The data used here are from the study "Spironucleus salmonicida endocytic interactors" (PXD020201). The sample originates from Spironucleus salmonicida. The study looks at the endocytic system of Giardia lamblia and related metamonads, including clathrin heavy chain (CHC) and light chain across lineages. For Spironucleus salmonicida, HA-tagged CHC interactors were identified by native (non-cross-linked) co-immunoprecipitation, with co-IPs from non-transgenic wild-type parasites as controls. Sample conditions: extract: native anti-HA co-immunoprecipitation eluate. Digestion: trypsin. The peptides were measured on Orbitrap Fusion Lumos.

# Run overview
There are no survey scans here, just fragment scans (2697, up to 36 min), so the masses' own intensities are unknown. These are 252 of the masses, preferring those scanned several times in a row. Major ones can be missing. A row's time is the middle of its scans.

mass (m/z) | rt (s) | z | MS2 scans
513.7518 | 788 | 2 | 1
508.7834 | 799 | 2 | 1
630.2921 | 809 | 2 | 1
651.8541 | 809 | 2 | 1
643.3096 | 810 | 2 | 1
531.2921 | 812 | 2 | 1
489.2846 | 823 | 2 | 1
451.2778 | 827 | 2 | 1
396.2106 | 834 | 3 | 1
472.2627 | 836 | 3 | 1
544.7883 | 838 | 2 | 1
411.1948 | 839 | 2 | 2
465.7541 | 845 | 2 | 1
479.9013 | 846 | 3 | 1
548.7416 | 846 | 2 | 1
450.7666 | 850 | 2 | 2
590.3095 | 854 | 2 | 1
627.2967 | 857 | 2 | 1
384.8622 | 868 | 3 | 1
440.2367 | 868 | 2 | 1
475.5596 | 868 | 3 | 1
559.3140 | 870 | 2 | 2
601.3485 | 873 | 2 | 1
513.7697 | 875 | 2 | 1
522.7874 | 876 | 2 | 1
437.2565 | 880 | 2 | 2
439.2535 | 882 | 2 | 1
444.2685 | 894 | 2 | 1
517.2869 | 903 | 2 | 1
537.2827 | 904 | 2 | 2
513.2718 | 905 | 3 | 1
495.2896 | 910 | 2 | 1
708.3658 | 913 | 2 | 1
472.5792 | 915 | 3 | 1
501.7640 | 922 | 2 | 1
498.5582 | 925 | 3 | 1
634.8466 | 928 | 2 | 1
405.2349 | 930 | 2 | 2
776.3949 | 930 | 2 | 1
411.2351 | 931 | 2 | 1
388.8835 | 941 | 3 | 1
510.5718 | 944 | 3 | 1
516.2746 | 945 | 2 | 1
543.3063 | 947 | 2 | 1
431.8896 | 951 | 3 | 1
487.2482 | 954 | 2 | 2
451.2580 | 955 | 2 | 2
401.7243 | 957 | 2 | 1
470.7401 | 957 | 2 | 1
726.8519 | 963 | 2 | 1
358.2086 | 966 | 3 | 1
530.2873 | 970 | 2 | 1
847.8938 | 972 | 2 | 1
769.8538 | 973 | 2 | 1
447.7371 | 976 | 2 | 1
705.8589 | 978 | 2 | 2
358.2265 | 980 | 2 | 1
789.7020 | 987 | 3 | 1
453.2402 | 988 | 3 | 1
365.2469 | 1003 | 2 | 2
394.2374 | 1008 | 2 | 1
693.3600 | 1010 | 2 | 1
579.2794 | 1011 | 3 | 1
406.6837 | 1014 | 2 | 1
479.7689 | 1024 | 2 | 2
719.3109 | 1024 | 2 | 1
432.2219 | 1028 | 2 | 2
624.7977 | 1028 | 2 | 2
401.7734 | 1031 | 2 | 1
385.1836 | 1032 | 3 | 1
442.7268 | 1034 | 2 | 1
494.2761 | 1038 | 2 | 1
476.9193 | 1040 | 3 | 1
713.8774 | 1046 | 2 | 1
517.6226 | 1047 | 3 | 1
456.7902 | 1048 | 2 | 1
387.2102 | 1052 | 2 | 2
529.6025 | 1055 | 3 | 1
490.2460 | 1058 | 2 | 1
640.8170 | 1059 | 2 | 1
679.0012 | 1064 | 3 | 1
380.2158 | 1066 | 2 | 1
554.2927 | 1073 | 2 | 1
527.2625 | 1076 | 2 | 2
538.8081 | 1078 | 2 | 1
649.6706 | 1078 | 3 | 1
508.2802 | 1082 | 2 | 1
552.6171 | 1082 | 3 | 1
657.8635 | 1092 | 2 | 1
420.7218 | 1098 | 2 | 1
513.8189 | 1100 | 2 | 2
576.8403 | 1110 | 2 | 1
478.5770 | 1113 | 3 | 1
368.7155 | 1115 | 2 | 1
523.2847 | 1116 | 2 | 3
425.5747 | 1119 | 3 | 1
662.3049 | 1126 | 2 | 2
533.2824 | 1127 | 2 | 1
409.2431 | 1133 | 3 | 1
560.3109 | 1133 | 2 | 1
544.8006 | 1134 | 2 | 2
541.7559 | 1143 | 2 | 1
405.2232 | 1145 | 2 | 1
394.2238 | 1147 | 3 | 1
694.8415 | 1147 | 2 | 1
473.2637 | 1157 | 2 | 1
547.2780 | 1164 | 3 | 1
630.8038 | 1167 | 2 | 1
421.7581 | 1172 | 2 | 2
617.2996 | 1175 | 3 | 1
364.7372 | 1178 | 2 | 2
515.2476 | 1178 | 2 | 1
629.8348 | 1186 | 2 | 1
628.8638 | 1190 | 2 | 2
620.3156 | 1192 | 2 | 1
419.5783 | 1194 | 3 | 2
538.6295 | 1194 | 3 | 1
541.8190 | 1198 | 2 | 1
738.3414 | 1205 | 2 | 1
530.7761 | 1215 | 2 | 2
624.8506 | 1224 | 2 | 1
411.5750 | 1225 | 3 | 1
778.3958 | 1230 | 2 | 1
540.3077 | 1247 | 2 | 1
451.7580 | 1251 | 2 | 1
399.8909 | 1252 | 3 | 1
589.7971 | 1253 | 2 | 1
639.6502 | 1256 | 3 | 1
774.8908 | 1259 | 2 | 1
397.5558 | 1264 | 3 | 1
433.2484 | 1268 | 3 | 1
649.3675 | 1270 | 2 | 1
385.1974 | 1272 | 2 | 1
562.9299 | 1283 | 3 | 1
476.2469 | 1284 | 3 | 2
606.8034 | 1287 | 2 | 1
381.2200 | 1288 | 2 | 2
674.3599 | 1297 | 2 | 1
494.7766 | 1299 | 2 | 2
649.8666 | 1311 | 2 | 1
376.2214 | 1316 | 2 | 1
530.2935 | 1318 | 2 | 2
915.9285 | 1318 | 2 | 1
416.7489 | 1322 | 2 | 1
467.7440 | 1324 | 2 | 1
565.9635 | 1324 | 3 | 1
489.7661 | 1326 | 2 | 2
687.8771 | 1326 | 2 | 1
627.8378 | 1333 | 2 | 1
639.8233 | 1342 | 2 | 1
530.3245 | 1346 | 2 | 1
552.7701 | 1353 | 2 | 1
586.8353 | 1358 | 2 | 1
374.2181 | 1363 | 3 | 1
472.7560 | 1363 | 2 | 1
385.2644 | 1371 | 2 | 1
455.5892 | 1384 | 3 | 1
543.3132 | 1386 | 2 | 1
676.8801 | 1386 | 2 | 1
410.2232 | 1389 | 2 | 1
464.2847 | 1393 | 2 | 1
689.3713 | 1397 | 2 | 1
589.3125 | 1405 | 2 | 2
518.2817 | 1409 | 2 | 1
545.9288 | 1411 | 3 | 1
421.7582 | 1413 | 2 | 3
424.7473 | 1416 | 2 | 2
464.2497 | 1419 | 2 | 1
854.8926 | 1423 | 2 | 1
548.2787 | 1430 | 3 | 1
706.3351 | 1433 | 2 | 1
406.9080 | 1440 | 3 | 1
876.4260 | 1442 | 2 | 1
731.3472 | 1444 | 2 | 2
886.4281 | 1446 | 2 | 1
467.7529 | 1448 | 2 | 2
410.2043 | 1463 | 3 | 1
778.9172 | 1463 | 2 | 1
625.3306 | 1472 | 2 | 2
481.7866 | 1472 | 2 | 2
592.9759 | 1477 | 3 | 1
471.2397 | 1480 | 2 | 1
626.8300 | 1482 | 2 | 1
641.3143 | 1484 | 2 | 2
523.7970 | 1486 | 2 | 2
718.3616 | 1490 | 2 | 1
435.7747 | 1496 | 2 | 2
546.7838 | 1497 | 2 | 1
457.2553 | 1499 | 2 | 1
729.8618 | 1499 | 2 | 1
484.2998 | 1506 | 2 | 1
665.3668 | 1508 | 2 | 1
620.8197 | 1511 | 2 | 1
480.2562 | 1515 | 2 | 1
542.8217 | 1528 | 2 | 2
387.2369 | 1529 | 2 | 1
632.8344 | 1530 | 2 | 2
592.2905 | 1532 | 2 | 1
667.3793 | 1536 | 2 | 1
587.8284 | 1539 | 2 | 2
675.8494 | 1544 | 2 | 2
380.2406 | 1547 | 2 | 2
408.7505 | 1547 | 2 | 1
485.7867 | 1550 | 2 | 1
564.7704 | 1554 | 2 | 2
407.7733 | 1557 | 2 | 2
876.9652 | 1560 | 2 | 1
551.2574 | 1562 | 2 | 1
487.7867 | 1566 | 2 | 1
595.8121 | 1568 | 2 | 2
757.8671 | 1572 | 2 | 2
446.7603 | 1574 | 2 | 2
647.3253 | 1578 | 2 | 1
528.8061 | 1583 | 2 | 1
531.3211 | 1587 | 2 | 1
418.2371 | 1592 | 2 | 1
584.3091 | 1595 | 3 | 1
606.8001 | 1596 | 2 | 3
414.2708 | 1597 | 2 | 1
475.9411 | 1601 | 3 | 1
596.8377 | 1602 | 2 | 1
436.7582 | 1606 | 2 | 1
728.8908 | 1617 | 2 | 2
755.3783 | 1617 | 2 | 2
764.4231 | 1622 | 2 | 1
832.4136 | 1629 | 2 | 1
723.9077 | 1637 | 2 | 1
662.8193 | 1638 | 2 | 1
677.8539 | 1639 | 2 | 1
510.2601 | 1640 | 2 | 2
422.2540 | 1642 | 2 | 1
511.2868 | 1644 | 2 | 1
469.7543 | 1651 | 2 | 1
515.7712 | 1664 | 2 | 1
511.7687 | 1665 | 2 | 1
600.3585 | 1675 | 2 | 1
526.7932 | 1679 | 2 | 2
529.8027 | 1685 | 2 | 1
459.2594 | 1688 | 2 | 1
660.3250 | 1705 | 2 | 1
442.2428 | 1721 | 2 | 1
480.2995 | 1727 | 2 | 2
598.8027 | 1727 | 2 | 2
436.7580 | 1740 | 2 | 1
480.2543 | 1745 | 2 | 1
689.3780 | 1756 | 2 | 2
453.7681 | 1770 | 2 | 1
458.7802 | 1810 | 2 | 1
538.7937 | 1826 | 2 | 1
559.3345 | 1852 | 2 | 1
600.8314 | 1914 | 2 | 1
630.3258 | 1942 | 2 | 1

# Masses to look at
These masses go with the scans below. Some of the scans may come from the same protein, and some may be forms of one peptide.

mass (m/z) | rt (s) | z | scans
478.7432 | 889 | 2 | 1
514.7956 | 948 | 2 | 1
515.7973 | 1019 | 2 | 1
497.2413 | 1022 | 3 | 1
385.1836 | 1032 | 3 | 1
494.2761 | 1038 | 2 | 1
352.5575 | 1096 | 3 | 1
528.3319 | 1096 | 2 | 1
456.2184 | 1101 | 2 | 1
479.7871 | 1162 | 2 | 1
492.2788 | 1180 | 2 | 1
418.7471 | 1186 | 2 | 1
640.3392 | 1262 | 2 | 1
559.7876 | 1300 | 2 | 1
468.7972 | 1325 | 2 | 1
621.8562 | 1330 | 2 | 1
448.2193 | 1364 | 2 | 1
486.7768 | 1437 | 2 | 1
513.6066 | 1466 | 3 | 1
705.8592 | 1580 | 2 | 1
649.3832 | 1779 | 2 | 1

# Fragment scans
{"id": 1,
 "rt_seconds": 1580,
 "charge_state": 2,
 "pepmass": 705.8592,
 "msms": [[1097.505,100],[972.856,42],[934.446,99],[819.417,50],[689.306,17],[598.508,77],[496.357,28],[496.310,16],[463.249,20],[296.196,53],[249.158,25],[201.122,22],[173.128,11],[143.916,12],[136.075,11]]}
Annotation:
imm Y 136.075
a2 173.128
b2 201.122
b3-H2O 296.196
y4 463.249
y6-NH3 689.306
y7 819.417
y8 934.446
y9 1097.505
Matches:
1) LSLYDLQDTQSK | very likely, 90%
Protein: Intraflagellar transport protein 122 (SS50377_16101, V6LHS2)

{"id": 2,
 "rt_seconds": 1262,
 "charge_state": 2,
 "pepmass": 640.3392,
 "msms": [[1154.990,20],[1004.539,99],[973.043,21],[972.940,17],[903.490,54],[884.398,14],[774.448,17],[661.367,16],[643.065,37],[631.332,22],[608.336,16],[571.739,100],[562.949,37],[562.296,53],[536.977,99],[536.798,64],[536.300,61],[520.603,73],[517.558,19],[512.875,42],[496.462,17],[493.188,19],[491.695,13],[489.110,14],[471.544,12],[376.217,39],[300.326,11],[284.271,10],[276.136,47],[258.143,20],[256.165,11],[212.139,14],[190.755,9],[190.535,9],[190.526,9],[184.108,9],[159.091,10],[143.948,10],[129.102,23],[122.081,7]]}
Annotation:
y1-H2O 129.102
imm W 159.091
b2-CH4SO 212.139
y2-NH3 258.143
b2 276.136
y3 376.217
y4 562.296
precursor-CH4SO^2 608.336
precursor-H2O^2 631.332
y5 661.367
y6 774.448
y7 903.490
y8 1004.539
Matches:
1) M(+15.99)KTELVWTQK | near certain, 99%
Protein: Intraflagellar transport protein 122 (SS50377_16101, V6LHS2)

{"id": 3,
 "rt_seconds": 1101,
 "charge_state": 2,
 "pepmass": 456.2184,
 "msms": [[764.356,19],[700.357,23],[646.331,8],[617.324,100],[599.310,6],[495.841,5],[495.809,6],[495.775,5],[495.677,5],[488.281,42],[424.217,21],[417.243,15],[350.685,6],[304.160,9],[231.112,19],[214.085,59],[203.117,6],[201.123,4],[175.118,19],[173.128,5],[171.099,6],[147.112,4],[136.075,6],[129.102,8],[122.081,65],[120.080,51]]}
Annotation:
imm F 120.080
y1 175.118
b2-CH4SO 231.112
y2 304.160
y3 417.243
precursor-CH4SO^2 424.217
y4 488.281
y5-H2O 599.310
y5 617.324
y6-CH4SO 700.357
y6 764.356
Matches:
1) FM(+15.99)EALER | near certain, 99%
Protein: Intraflagellar transport protein 122 (SS50377_16101, V6LHS2)

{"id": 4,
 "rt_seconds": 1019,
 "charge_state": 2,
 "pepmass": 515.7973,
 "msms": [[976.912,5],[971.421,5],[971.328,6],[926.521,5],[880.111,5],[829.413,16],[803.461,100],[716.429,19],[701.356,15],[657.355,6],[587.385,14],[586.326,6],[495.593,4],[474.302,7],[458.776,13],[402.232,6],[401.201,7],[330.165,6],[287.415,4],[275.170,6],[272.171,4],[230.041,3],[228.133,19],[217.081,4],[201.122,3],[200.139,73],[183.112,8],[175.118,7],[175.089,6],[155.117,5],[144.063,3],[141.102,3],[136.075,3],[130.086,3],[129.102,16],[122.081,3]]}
Annotation:
y1-H2O 129.102
y1-NH3 130.086
a2 200.139
y2-NH3 201.122
int(SE) 217.081
b2 228.133
y3 275.170
int(LSE) 330.165
int(SEIA) 401.201
y8^2 402.232
y9^2 458.776
y5 474.302
y6 587.385
y7 716.429
y8 803.461
Matches:
1) NLSEIAKGAK | near certain, 99%
Protein: Intraflagellar transport protein 122 (SS50377_16101, V6LHS2)

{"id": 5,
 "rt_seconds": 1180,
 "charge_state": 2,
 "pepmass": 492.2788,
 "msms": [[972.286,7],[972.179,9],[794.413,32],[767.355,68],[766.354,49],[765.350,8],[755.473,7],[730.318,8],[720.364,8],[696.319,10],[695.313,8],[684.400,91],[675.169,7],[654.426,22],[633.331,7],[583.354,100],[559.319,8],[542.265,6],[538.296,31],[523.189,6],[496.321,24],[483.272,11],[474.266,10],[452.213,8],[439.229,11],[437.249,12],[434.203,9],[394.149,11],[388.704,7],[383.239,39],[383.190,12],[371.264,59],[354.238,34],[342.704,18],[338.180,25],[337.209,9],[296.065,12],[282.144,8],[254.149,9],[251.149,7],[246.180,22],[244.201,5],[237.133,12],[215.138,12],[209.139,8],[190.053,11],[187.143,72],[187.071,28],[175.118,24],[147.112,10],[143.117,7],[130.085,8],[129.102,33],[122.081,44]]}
Annotation:
y1-H2O 129.102
y1-NH3 130.085
y1 147.112
b2 187.071
y2 246.180
b3-H2O 282.144
int(SIH) 338.180
y6^2 342.704
b4-H2O 383.190
y3 383.239
int(SIHV) 437.249
int(TSIH) 439.229
precursor-H2O^2 483.272
y4 496.321
y5 583.354
y6 684.400
b7-H2O 720.364
Matches:
1) EGLTSIHVK | near certain, 99%
Protein: Intraflagellar transport protein 122 (SS50377_16101, V6LHS2)

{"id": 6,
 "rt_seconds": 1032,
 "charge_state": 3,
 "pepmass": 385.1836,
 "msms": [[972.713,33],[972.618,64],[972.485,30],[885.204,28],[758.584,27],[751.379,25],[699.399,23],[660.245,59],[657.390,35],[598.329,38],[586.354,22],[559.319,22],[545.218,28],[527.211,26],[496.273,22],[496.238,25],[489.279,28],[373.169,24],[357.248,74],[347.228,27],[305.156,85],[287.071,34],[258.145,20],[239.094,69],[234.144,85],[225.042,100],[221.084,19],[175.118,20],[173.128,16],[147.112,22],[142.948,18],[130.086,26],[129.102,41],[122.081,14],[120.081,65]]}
Annotation:
imm F 120.081
y1-H2O 129.102
y1-NH3 130.086
y1 147.112
y2 234.144
b2 258.145
y3 347.228
b3 373.169
b5-H2O 527.211
b5 545.218
b6 660.245
Matches:
1) KEDGDDFISK | near certain, 99%
Protein: Intraflagellar transport protein 122 (SS50377_16101, V6LHS2)

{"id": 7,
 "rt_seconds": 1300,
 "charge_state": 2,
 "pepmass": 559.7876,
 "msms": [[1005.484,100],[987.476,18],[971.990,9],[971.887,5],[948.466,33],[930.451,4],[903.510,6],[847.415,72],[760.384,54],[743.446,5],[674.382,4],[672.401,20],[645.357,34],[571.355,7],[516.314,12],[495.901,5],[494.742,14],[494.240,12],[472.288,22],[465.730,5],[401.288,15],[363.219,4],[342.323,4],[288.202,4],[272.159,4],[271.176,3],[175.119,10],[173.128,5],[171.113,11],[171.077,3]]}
Annotation:
b2 171.113
y1 175.119
y2-NH3 271.176
b3 272.159
y2 288.202
y3 401.288
y8-H2O^2 465.730
y9-H2O^2 494.240
y9-H2O^2 isotope 494.742
y4 516.314
y5 645.357
y6 760.384
y7 847.415
y8-H2O 930.451
y8 948.466
y9-H2O 987.476
y9 1005.484
Matches:
1) LGTSDEDIIR | near certain, 99%
Protein: Intraflagellar transport protein 122 (SS50377_16101, V6LHS2)

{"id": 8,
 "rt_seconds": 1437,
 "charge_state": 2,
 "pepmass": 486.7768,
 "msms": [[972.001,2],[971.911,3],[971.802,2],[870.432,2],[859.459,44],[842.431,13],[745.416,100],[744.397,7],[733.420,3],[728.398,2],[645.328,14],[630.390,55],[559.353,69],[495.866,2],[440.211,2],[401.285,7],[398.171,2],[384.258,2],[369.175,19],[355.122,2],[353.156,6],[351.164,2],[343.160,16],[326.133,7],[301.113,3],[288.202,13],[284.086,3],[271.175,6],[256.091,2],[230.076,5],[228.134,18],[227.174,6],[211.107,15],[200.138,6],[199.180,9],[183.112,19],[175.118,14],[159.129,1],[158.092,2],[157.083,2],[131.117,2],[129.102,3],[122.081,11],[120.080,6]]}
Annotation:
y1-NH3 158.092
y1 175.118
int(LL-CO) 199.180
a2 200.138
b2-NH3 211.107
int(LL) 227.174
b2 228.134
int(ND) 230.076
y2-NH3 271.175
y2 288.202
int(NDA) 301.113
b3-NH3 326.133
b3 343.160
y3-NH3 384.258
y3 401.285
y5 559.353
y6 630.390
y7 745.416
y8-NH3 842.431
y8 859.459
Matches:
1) LNDAASLLR | near certain, 99%
Protein: Intraflagellar transport protein 122 (SS50377_16101, V6LHS2)

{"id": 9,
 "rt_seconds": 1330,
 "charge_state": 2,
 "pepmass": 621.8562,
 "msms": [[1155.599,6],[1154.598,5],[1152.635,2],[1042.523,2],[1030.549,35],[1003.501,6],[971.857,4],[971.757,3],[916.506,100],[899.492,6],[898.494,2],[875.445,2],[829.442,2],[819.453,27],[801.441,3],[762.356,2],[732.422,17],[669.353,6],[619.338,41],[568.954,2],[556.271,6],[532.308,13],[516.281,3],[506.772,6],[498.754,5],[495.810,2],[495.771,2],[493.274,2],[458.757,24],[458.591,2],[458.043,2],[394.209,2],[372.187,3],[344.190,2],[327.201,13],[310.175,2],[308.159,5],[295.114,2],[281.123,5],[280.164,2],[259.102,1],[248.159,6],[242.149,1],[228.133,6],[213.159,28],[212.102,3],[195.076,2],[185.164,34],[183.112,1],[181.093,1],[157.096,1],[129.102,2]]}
Annotation:
y1-H2O 129.102
a2 185.164
int(NP) 212.102
b2 213.159
int(LN) 228.133
y2 248.159
int(SGN) 259.102
y6^2 310.175
b3 327.201
int(ISGN) 372.187
y9^2 458.757
b5-H2O 493.274
y10-H2O^2 506.772
y5 532.308
int(PSISGN) 556.271
y6 619.338
y7 732.422
y8-H2O 801.441
y8 819.453
y9-H2O 898.494
y9 916.506
y10 1030.549
Matches:
1) VLNPSISGNITK | near certain, 99%
Protein: Intraflagellar transport protein 122 (SS50377_16101, V6LHS2)

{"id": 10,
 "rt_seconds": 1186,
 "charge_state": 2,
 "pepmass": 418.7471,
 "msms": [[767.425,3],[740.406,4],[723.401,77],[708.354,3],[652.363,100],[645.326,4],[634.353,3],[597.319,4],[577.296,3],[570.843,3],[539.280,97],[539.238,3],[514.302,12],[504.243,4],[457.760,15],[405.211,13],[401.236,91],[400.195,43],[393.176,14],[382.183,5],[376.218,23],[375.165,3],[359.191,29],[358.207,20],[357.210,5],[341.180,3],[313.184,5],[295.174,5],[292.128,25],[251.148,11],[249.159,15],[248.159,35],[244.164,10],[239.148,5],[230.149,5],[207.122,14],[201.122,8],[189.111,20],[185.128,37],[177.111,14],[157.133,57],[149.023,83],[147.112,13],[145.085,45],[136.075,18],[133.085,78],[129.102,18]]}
Annotation:
y1-H2O 129.102
imm Y 136.075
y1 147.112
a2 157.133
b2 185.128
y2-H2O 230.149
y2 248.159
int(YQ) 292.128
y3-H2O 358.207
y3-NH3 359.191
int(YQT-H2O) 375.165
y3 376.218
int(YQT) 393.176
int(IYQ) 405.211
y4 539.280
y5-H2O 634.353
y5 652.363
y6 723.401
Matches:
1) LAIYQTK | near certain, 99%
Protein: Intraflagellar transport protein 122 (SS50377_16101, V6LHS2)

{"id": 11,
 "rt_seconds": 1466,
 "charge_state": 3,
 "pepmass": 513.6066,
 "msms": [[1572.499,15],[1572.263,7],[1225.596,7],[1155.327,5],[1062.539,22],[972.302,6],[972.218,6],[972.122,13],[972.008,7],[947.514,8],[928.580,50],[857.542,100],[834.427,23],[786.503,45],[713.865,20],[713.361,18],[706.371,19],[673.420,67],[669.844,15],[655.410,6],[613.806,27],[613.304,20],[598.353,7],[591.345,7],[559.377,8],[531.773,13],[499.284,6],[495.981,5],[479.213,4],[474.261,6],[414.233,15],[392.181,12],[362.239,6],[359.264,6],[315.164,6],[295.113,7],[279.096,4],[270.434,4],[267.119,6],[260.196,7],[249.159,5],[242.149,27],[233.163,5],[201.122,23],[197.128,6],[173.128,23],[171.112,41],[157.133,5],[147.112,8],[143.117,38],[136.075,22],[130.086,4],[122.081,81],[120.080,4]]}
Compared with scan 1, this peptide measures about 128.09 Da heavier. The peaks in common include scan 1's b2. Moved by the same mass: scan 1's y4 to 591.345 (y5 here), y7 to 947.514 (y8 here), y8 to 1062.539 (y9 here), y9 to 1225.596 (y10 here).
Annotation:
y1-NH3 130.086
imm Y 136.075
y1 147.112
a2 173.128
b2 201.122
y3 362.239
int(LYD) 392.181
y8^2 474.261
int(SLYD) 479.213
y9^2 531.773
y5 591.345
y10^2 613.304
y10^2 isotope 613.806
y11^2 669.844
y6 706.371
y12^2 713.361
y12^2 isotope 713.865
y7 834.427
y8 947.514
y9 1062.539
y10 1225.596
Matches:
1) LSLYDLQDTQSKK | near certain, 99%
Protein: Intraflagellar transport protein 122 (SS50377_16101, V6LHS2)

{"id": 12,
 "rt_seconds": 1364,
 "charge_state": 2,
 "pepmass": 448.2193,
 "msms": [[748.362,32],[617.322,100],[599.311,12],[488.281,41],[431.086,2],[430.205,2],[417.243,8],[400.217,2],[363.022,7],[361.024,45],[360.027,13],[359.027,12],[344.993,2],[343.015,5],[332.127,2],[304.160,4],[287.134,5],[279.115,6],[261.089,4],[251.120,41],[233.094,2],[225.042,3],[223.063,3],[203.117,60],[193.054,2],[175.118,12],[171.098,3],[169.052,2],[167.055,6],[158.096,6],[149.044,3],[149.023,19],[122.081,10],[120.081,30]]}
Relative to scan 3, this peptide measures about 16.00 Da lighter. Shared peaks include that scan's y1, y2, y3, y4 and y5. Shifted by that mass: scan 3's y6 to 748.362.
Annotation:
imm F 120.081
y1 175.118
int(ME-CO) 233.094
a2 251.120
int(ME) 261.089
b2 279.115
y2-NH3 287.134
y2 304.160
int(MEA) 332.127
y3-NH3 400.217
y3 417.243
y4 488.281
y5-H2O 599.311
y5 617.322
y6 748.362
Matches:
1) FMEALER | near certain, 99%
Protein: Intraflagellar transport protein 122 (SS50377_16101, V6LHS2)

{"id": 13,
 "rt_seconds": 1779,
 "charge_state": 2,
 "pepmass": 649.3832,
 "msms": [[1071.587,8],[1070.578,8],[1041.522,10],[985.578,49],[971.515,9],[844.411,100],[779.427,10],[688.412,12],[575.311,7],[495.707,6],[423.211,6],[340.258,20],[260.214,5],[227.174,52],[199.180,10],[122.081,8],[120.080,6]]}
Annotation:
a2 199.180
b2 227.174
b3 340.258
y9 1071.587
Matches:
1) LLIQQAQQLSR | toss-up, 60%
2) ILIIPGDAELSR at M+1 | long shot, 20%
Different peptides fit this precursor.
Protein: Uncharacterized protein (SS50377_15281, V6LJR2), if the peptide is right

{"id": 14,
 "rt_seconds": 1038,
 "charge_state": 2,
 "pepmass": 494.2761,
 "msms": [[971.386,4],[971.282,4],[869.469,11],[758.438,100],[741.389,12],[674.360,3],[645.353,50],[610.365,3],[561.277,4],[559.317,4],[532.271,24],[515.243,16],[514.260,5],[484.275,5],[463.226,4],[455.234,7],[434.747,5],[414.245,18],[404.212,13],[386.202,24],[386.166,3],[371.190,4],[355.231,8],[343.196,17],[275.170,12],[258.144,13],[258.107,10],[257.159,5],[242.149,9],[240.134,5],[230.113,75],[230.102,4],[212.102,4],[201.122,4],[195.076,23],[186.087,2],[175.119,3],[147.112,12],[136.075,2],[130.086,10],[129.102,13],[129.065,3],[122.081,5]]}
Annotation:
y1-H2O 129.102
y1-NH3 130.086
y1 147.112
b2-H2O 212.102
b2 230.113
int(QL) 242.149
y2-H2O 257.159
int(QE) 258.107
y2-NH3 258.144
y2 275.170
b3 343.196
int(QLL) 355.231
int(LQE) 371.190
int(QEQ) 386.166
y3-H2O 386.202
y3 404.212
y7-H2O^2 434.747
int(LLQE) 484.275
y4-H2O 514.260
y4-NH3 515.243
y4 532.271
y5 645.353
y6 758.438
y7-NH3 869.469
Matches:
1) TQLLQEQK | near certain, 99%
Protein: Intraflagellar transport protein 122 (SS50377_16101, V6LHS2)
Likely interfering peptide: GAGQLM(+15.99)PAAR (2+), giving b2 129.065, y1 175.119, b3 186.087, y4 414.245, y5 561.277, y6 674.360

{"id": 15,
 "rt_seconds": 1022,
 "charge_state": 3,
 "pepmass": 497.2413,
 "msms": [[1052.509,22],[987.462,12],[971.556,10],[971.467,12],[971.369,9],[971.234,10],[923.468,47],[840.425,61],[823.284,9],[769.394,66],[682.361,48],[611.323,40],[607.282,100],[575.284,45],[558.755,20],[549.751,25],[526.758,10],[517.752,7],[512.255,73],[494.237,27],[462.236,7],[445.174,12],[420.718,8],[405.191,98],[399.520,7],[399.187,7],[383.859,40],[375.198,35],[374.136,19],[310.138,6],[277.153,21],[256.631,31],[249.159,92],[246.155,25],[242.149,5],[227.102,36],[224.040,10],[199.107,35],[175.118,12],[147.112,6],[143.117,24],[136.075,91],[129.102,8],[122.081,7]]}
Annotation:
imm Y 136.075
y1 175.118
int(PE-CO) 199.107
int(PE) 227.102
y2 246.155
a2 249.159
y4^2 256.631
b2 277.153
int(PEM(+15.99)) 374.136
y3 375.198
y11^3 405.191
y8^2 420.718
int(PEM(+15.99)A) 445.174
y9-CH4SO^2 462.236
y9^2 494.237
y4 512.255
y10-CH4SO^2 526.758
y10-H2O^2 549.751
y10^2 558.755
y11-CH4SO^2 575.284
y11^2 607.282
y5 611.323
y6 682.361
y7 769.394
y8 840.425
y9-CH4SO 923.468
y9 987.462
y10-CH4SO 1052.509
Matches:
1) IYPEM(+15.99)ASAVHEAR | near certain, 99%
Protein: Intraflagellar transport protein 122 (SS50377_16101, V6LHS2)

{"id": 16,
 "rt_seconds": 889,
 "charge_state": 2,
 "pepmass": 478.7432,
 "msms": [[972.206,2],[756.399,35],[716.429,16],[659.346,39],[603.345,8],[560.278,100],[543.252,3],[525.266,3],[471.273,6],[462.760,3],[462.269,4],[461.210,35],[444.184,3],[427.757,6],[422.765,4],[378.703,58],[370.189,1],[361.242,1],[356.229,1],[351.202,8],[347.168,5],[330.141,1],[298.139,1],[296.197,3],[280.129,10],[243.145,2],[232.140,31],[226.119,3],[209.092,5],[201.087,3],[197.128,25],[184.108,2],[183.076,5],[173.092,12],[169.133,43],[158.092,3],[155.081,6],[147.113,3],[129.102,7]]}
Annotation:
y1-NH3 158.092
int(PV-CO) 169.133
a2 173.092
b2-H2O 183.076
int(PV) 197.128
b2 201.087
y2 232.140
b3-H2O 280.129
int(PVV) 296.197
b3 298.139
y3-NH3 330.141
y3 347.168
y7-NH3^2 370.189
y7^2 378.703
y4-NH3 444.184
y4 461.210
int(PVVND) 525.266
y5-NH3 543.252
y5 560.278
y6 659.346
y7 756.399
Matches:
1) EAPVVNDGR | near certain, 99%
Protein: Intraflagellar transport protein 122 (SS50377_16101, V6LHS2)

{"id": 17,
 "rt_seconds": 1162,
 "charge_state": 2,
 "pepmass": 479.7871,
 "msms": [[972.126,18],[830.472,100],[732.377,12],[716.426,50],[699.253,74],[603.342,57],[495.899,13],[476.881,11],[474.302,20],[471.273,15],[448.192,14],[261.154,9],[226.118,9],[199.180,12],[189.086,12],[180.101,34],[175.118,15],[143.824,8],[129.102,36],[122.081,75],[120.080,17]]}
Annotation:
y1 175.118
b2-NH3 226.118
precursor-NH3^2 471.273
y4 474.302
y5 603.342
y6 716.426
y7 830.472
Matches:
1) KNIESVLR | near certain, 99%
Protein: Intraflagellar transport protein 122 (SS50377_16101, V6LHS2)

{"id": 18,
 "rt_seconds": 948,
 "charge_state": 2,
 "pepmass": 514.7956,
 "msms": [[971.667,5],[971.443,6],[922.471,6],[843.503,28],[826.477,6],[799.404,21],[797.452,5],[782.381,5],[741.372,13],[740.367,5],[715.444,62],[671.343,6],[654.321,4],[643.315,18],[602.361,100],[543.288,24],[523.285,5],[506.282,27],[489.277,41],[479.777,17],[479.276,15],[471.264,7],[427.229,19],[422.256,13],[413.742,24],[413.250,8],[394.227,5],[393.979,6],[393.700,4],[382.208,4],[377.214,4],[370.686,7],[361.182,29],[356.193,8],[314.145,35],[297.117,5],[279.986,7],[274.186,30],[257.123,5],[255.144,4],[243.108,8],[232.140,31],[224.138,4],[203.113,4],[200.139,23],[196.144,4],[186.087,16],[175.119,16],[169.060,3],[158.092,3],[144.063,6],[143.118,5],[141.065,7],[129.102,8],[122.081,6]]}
Annotation:
a2 158.092
b2-NH3 169.060
y1 175.119
b2 186.087
y2 232.140
int(NQ) 243.108
b3-NH3 297.117
b3 314.145
int(NQL) 356.193
y3 361.182
y7-H2O^2 413.250
y7-NH3^2 413.742
y7^2 422.256
b4 427.229
y4-H2O 471.264
y8^2 479.276
y8^2 isotope 479.777
y4 489.277
precursor-NH3^2 506.282
b5-NH3 523.285
y5 602.361
y6 715.444
b7 797.452
y7-NH3 826.477
y7 843.503
Matches:
1) ANQLLKEGR | near certain, 99%
Protein: Intraflagellar transport protein 122 (SS50377_16101, V6LHS2)

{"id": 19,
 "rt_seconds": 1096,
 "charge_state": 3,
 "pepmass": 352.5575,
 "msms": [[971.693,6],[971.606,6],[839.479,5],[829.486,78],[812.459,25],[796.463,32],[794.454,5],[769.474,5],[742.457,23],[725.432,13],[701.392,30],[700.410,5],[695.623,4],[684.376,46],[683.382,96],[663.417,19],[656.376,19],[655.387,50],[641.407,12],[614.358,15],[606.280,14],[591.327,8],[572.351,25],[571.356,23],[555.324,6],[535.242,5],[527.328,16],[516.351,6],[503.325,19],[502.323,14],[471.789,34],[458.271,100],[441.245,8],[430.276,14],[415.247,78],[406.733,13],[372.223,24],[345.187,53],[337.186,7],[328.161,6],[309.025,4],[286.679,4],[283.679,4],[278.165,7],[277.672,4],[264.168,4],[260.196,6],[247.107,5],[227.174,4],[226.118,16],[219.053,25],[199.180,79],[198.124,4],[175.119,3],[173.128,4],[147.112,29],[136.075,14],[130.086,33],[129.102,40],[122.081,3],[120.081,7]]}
Annotation:
y1-H2O 129.102
y1-NH3 130.086
y1 147.112
a2 199.180
b2 227.174
int(STR) 345.187
y3 372.223
y7-NH3^2 406.733
int(ISTR) 458.271
y8^2 471.789
b5 571.356
y5 641.407
y6-NH3 725.432
y6 742.457
y7-NH3 812.459
y7 829.486
Matches:
1) LISTRLPQK | near certain, 99%
Protein: Intraflagellar transport protein 122 (SS50377_16101, V6LHS2)

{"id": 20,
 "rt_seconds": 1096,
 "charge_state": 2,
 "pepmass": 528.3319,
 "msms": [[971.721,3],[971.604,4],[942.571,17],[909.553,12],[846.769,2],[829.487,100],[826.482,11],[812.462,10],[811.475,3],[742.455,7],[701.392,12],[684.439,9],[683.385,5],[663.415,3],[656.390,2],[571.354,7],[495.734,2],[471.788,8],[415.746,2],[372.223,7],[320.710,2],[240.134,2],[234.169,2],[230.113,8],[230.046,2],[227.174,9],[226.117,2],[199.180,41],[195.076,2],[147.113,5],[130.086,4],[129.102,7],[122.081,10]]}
Same neutral mass as scan 19, at another charge and at about the same time. Recurring here: that scan's b2, b5, y1, y3, y6, y7 and y8^2.
Annotation:
y1-H2O 129.102
y1-NH3 130.086
y1 147.113
a2 199.180
int(PQ) 226.117
b2 227.174
y3 372.223
y8^2 471.788
b5 571.354
b6 684.439
y6 742.455
y7-H2O 811.475
y7-NH3 812.462
y7 829.487
b8 909.553
y8 942.571
Matches:
1) LISTRLPQK | near certain, 99%
Protein: Intraflagellar transport protein 122 (SS50377_16101, V6LHS2)

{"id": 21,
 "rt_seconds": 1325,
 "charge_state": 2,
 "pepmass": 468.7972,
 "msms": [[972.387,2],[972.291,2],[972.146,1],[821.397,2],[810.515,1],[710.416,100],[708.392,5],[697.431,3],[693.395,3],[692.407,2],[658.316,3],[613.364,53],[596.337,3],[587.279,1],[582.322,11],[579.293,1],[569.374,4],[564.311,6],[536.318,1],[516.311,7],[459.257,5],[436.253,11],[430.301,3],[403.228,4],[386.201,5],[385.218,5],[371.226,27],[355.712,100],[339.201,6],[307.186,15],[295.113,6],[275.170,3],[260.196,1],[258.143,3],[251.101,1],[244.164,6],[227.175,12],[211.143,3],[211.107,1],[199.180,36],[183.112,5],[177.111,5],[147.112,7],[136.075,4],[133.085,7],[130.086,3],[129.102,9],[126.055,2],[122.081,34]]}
Annotation:
y1-H2O 129.102
y1-NH3 130.086
y1 147.112
a2 199.180
int(LP) 211.143
b2 227.175
y2-NH3 258.143
y2 275.170
y5^2 307.186
int(PLQ) 339.201
y6^2 355.712
y3-H2O 385.218
y3-NH3 386.201
y3 403.228
int(PPLQ) 436.253
y4 516.311
int(PPLQQ) 564.311
y5-NH3 596.337
y5 613.364
y6-NH3 693.395
y6 710.416
Matches:
1) ILPPLQQK | near certain, 99%
Protein: Intraflagellar transport protein 122 (SS50377_16101, V6LHS2)

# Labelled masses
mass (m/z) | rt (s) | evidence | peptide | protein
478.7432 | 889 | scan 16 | EAPVVNDGR | Intraflagellar transport protein 122 (V6LHS2)
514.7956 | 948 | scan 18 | ANQLLKEGR | Intraflagellar transport protein 122 (V6LHS2)
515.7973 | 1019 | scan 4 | NLSEIAKGAK | Intraflagellar transport protein 122 (V6LHS2)
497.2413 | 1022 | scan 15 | IYPEM(+15.99)ASAVHEAR | Intraflagellar transport protein 122 (V6LHS2)
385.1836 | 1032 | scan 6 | KEDGDDFISK | Intraflagellar transport protein 122 (V6LHS2)
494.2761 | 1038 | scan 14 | TQLLQEQK | Intraflagellar transport protein 122 (V6LHS2)
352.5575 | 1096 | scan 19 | LISTRLPQK | Intraflagellar transport protein 122 (V6LHS2)
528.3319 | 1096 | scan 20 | LISTRLPQK | Intraflagellar transport protein 122 (V6LHS2)
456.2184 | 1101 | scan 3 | FM(+15.99)EALER | Intraflagellar transport protein 122 (V6LHS2)
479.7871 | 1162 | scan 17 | KNIESVLR | Intraflagellar transport protein 122 (V6LHS2)
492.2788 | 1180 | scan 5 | EGLTSIHVK | Intraflagellar transport protein 122 (V6LHS2)
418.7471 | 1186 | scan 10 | LAIYQTK | Intraflagellar transport protein 122 (V6LHS2)
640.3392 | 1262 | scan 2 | M(+15.99)KTELVWTQK | Intraflagellar transport protein 122 (V6LHS2)
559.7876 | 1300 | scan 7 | LGTSDEDIIR | Intraflagellar transport protein 122 (V6LHS2)
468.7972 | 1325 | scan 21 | ILPPLQQK | Intraflagellar transport protein 122 (V6LHS2)
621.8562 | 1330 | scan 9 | VLNPSISGNITK | Intraflagellar transport protein 122 (V6LHS2)
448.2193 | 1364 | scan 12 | FMEALER | Intraflagellar transport protein 122 (V6LHS2)
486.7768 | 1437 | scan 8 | LNDAASLLR | Intraflagellar transport protein 122 (V6LHS2)
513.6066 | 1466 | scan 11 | LSLYDLQDTQSKK | Intraflagellar transport protein 122 (V6LHS2)
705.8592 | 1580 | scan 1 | LSLYDLQDTQSK | Intraflagellar transport protein 122 (V6LHS2)
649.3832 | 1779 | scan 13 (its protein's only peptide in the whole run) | LLIQQAQQLSR (uncertain) | Uncharacterized protein (V6LJR2), if the peptide is right (rests on one peptide)

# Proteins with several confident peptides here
- Scans 1, 2, 3, 4, 5, 6, 7, 8, 9, 10, 11, 12, 14, 15, 16, 17, 18, 19, 20 and 21: 18 peptides of Intraflagellar transport protein 122 (SS50377_16101, V6LHS2). These scans cover residues 1-10, 221-230, 249-260, 408-416, 435-441, 450-469, 767-776, 862-871, 874-881, 990-997, 1052-1060, 1077-1105, 1306-1314 and 1439-1447 of its 1534 residues.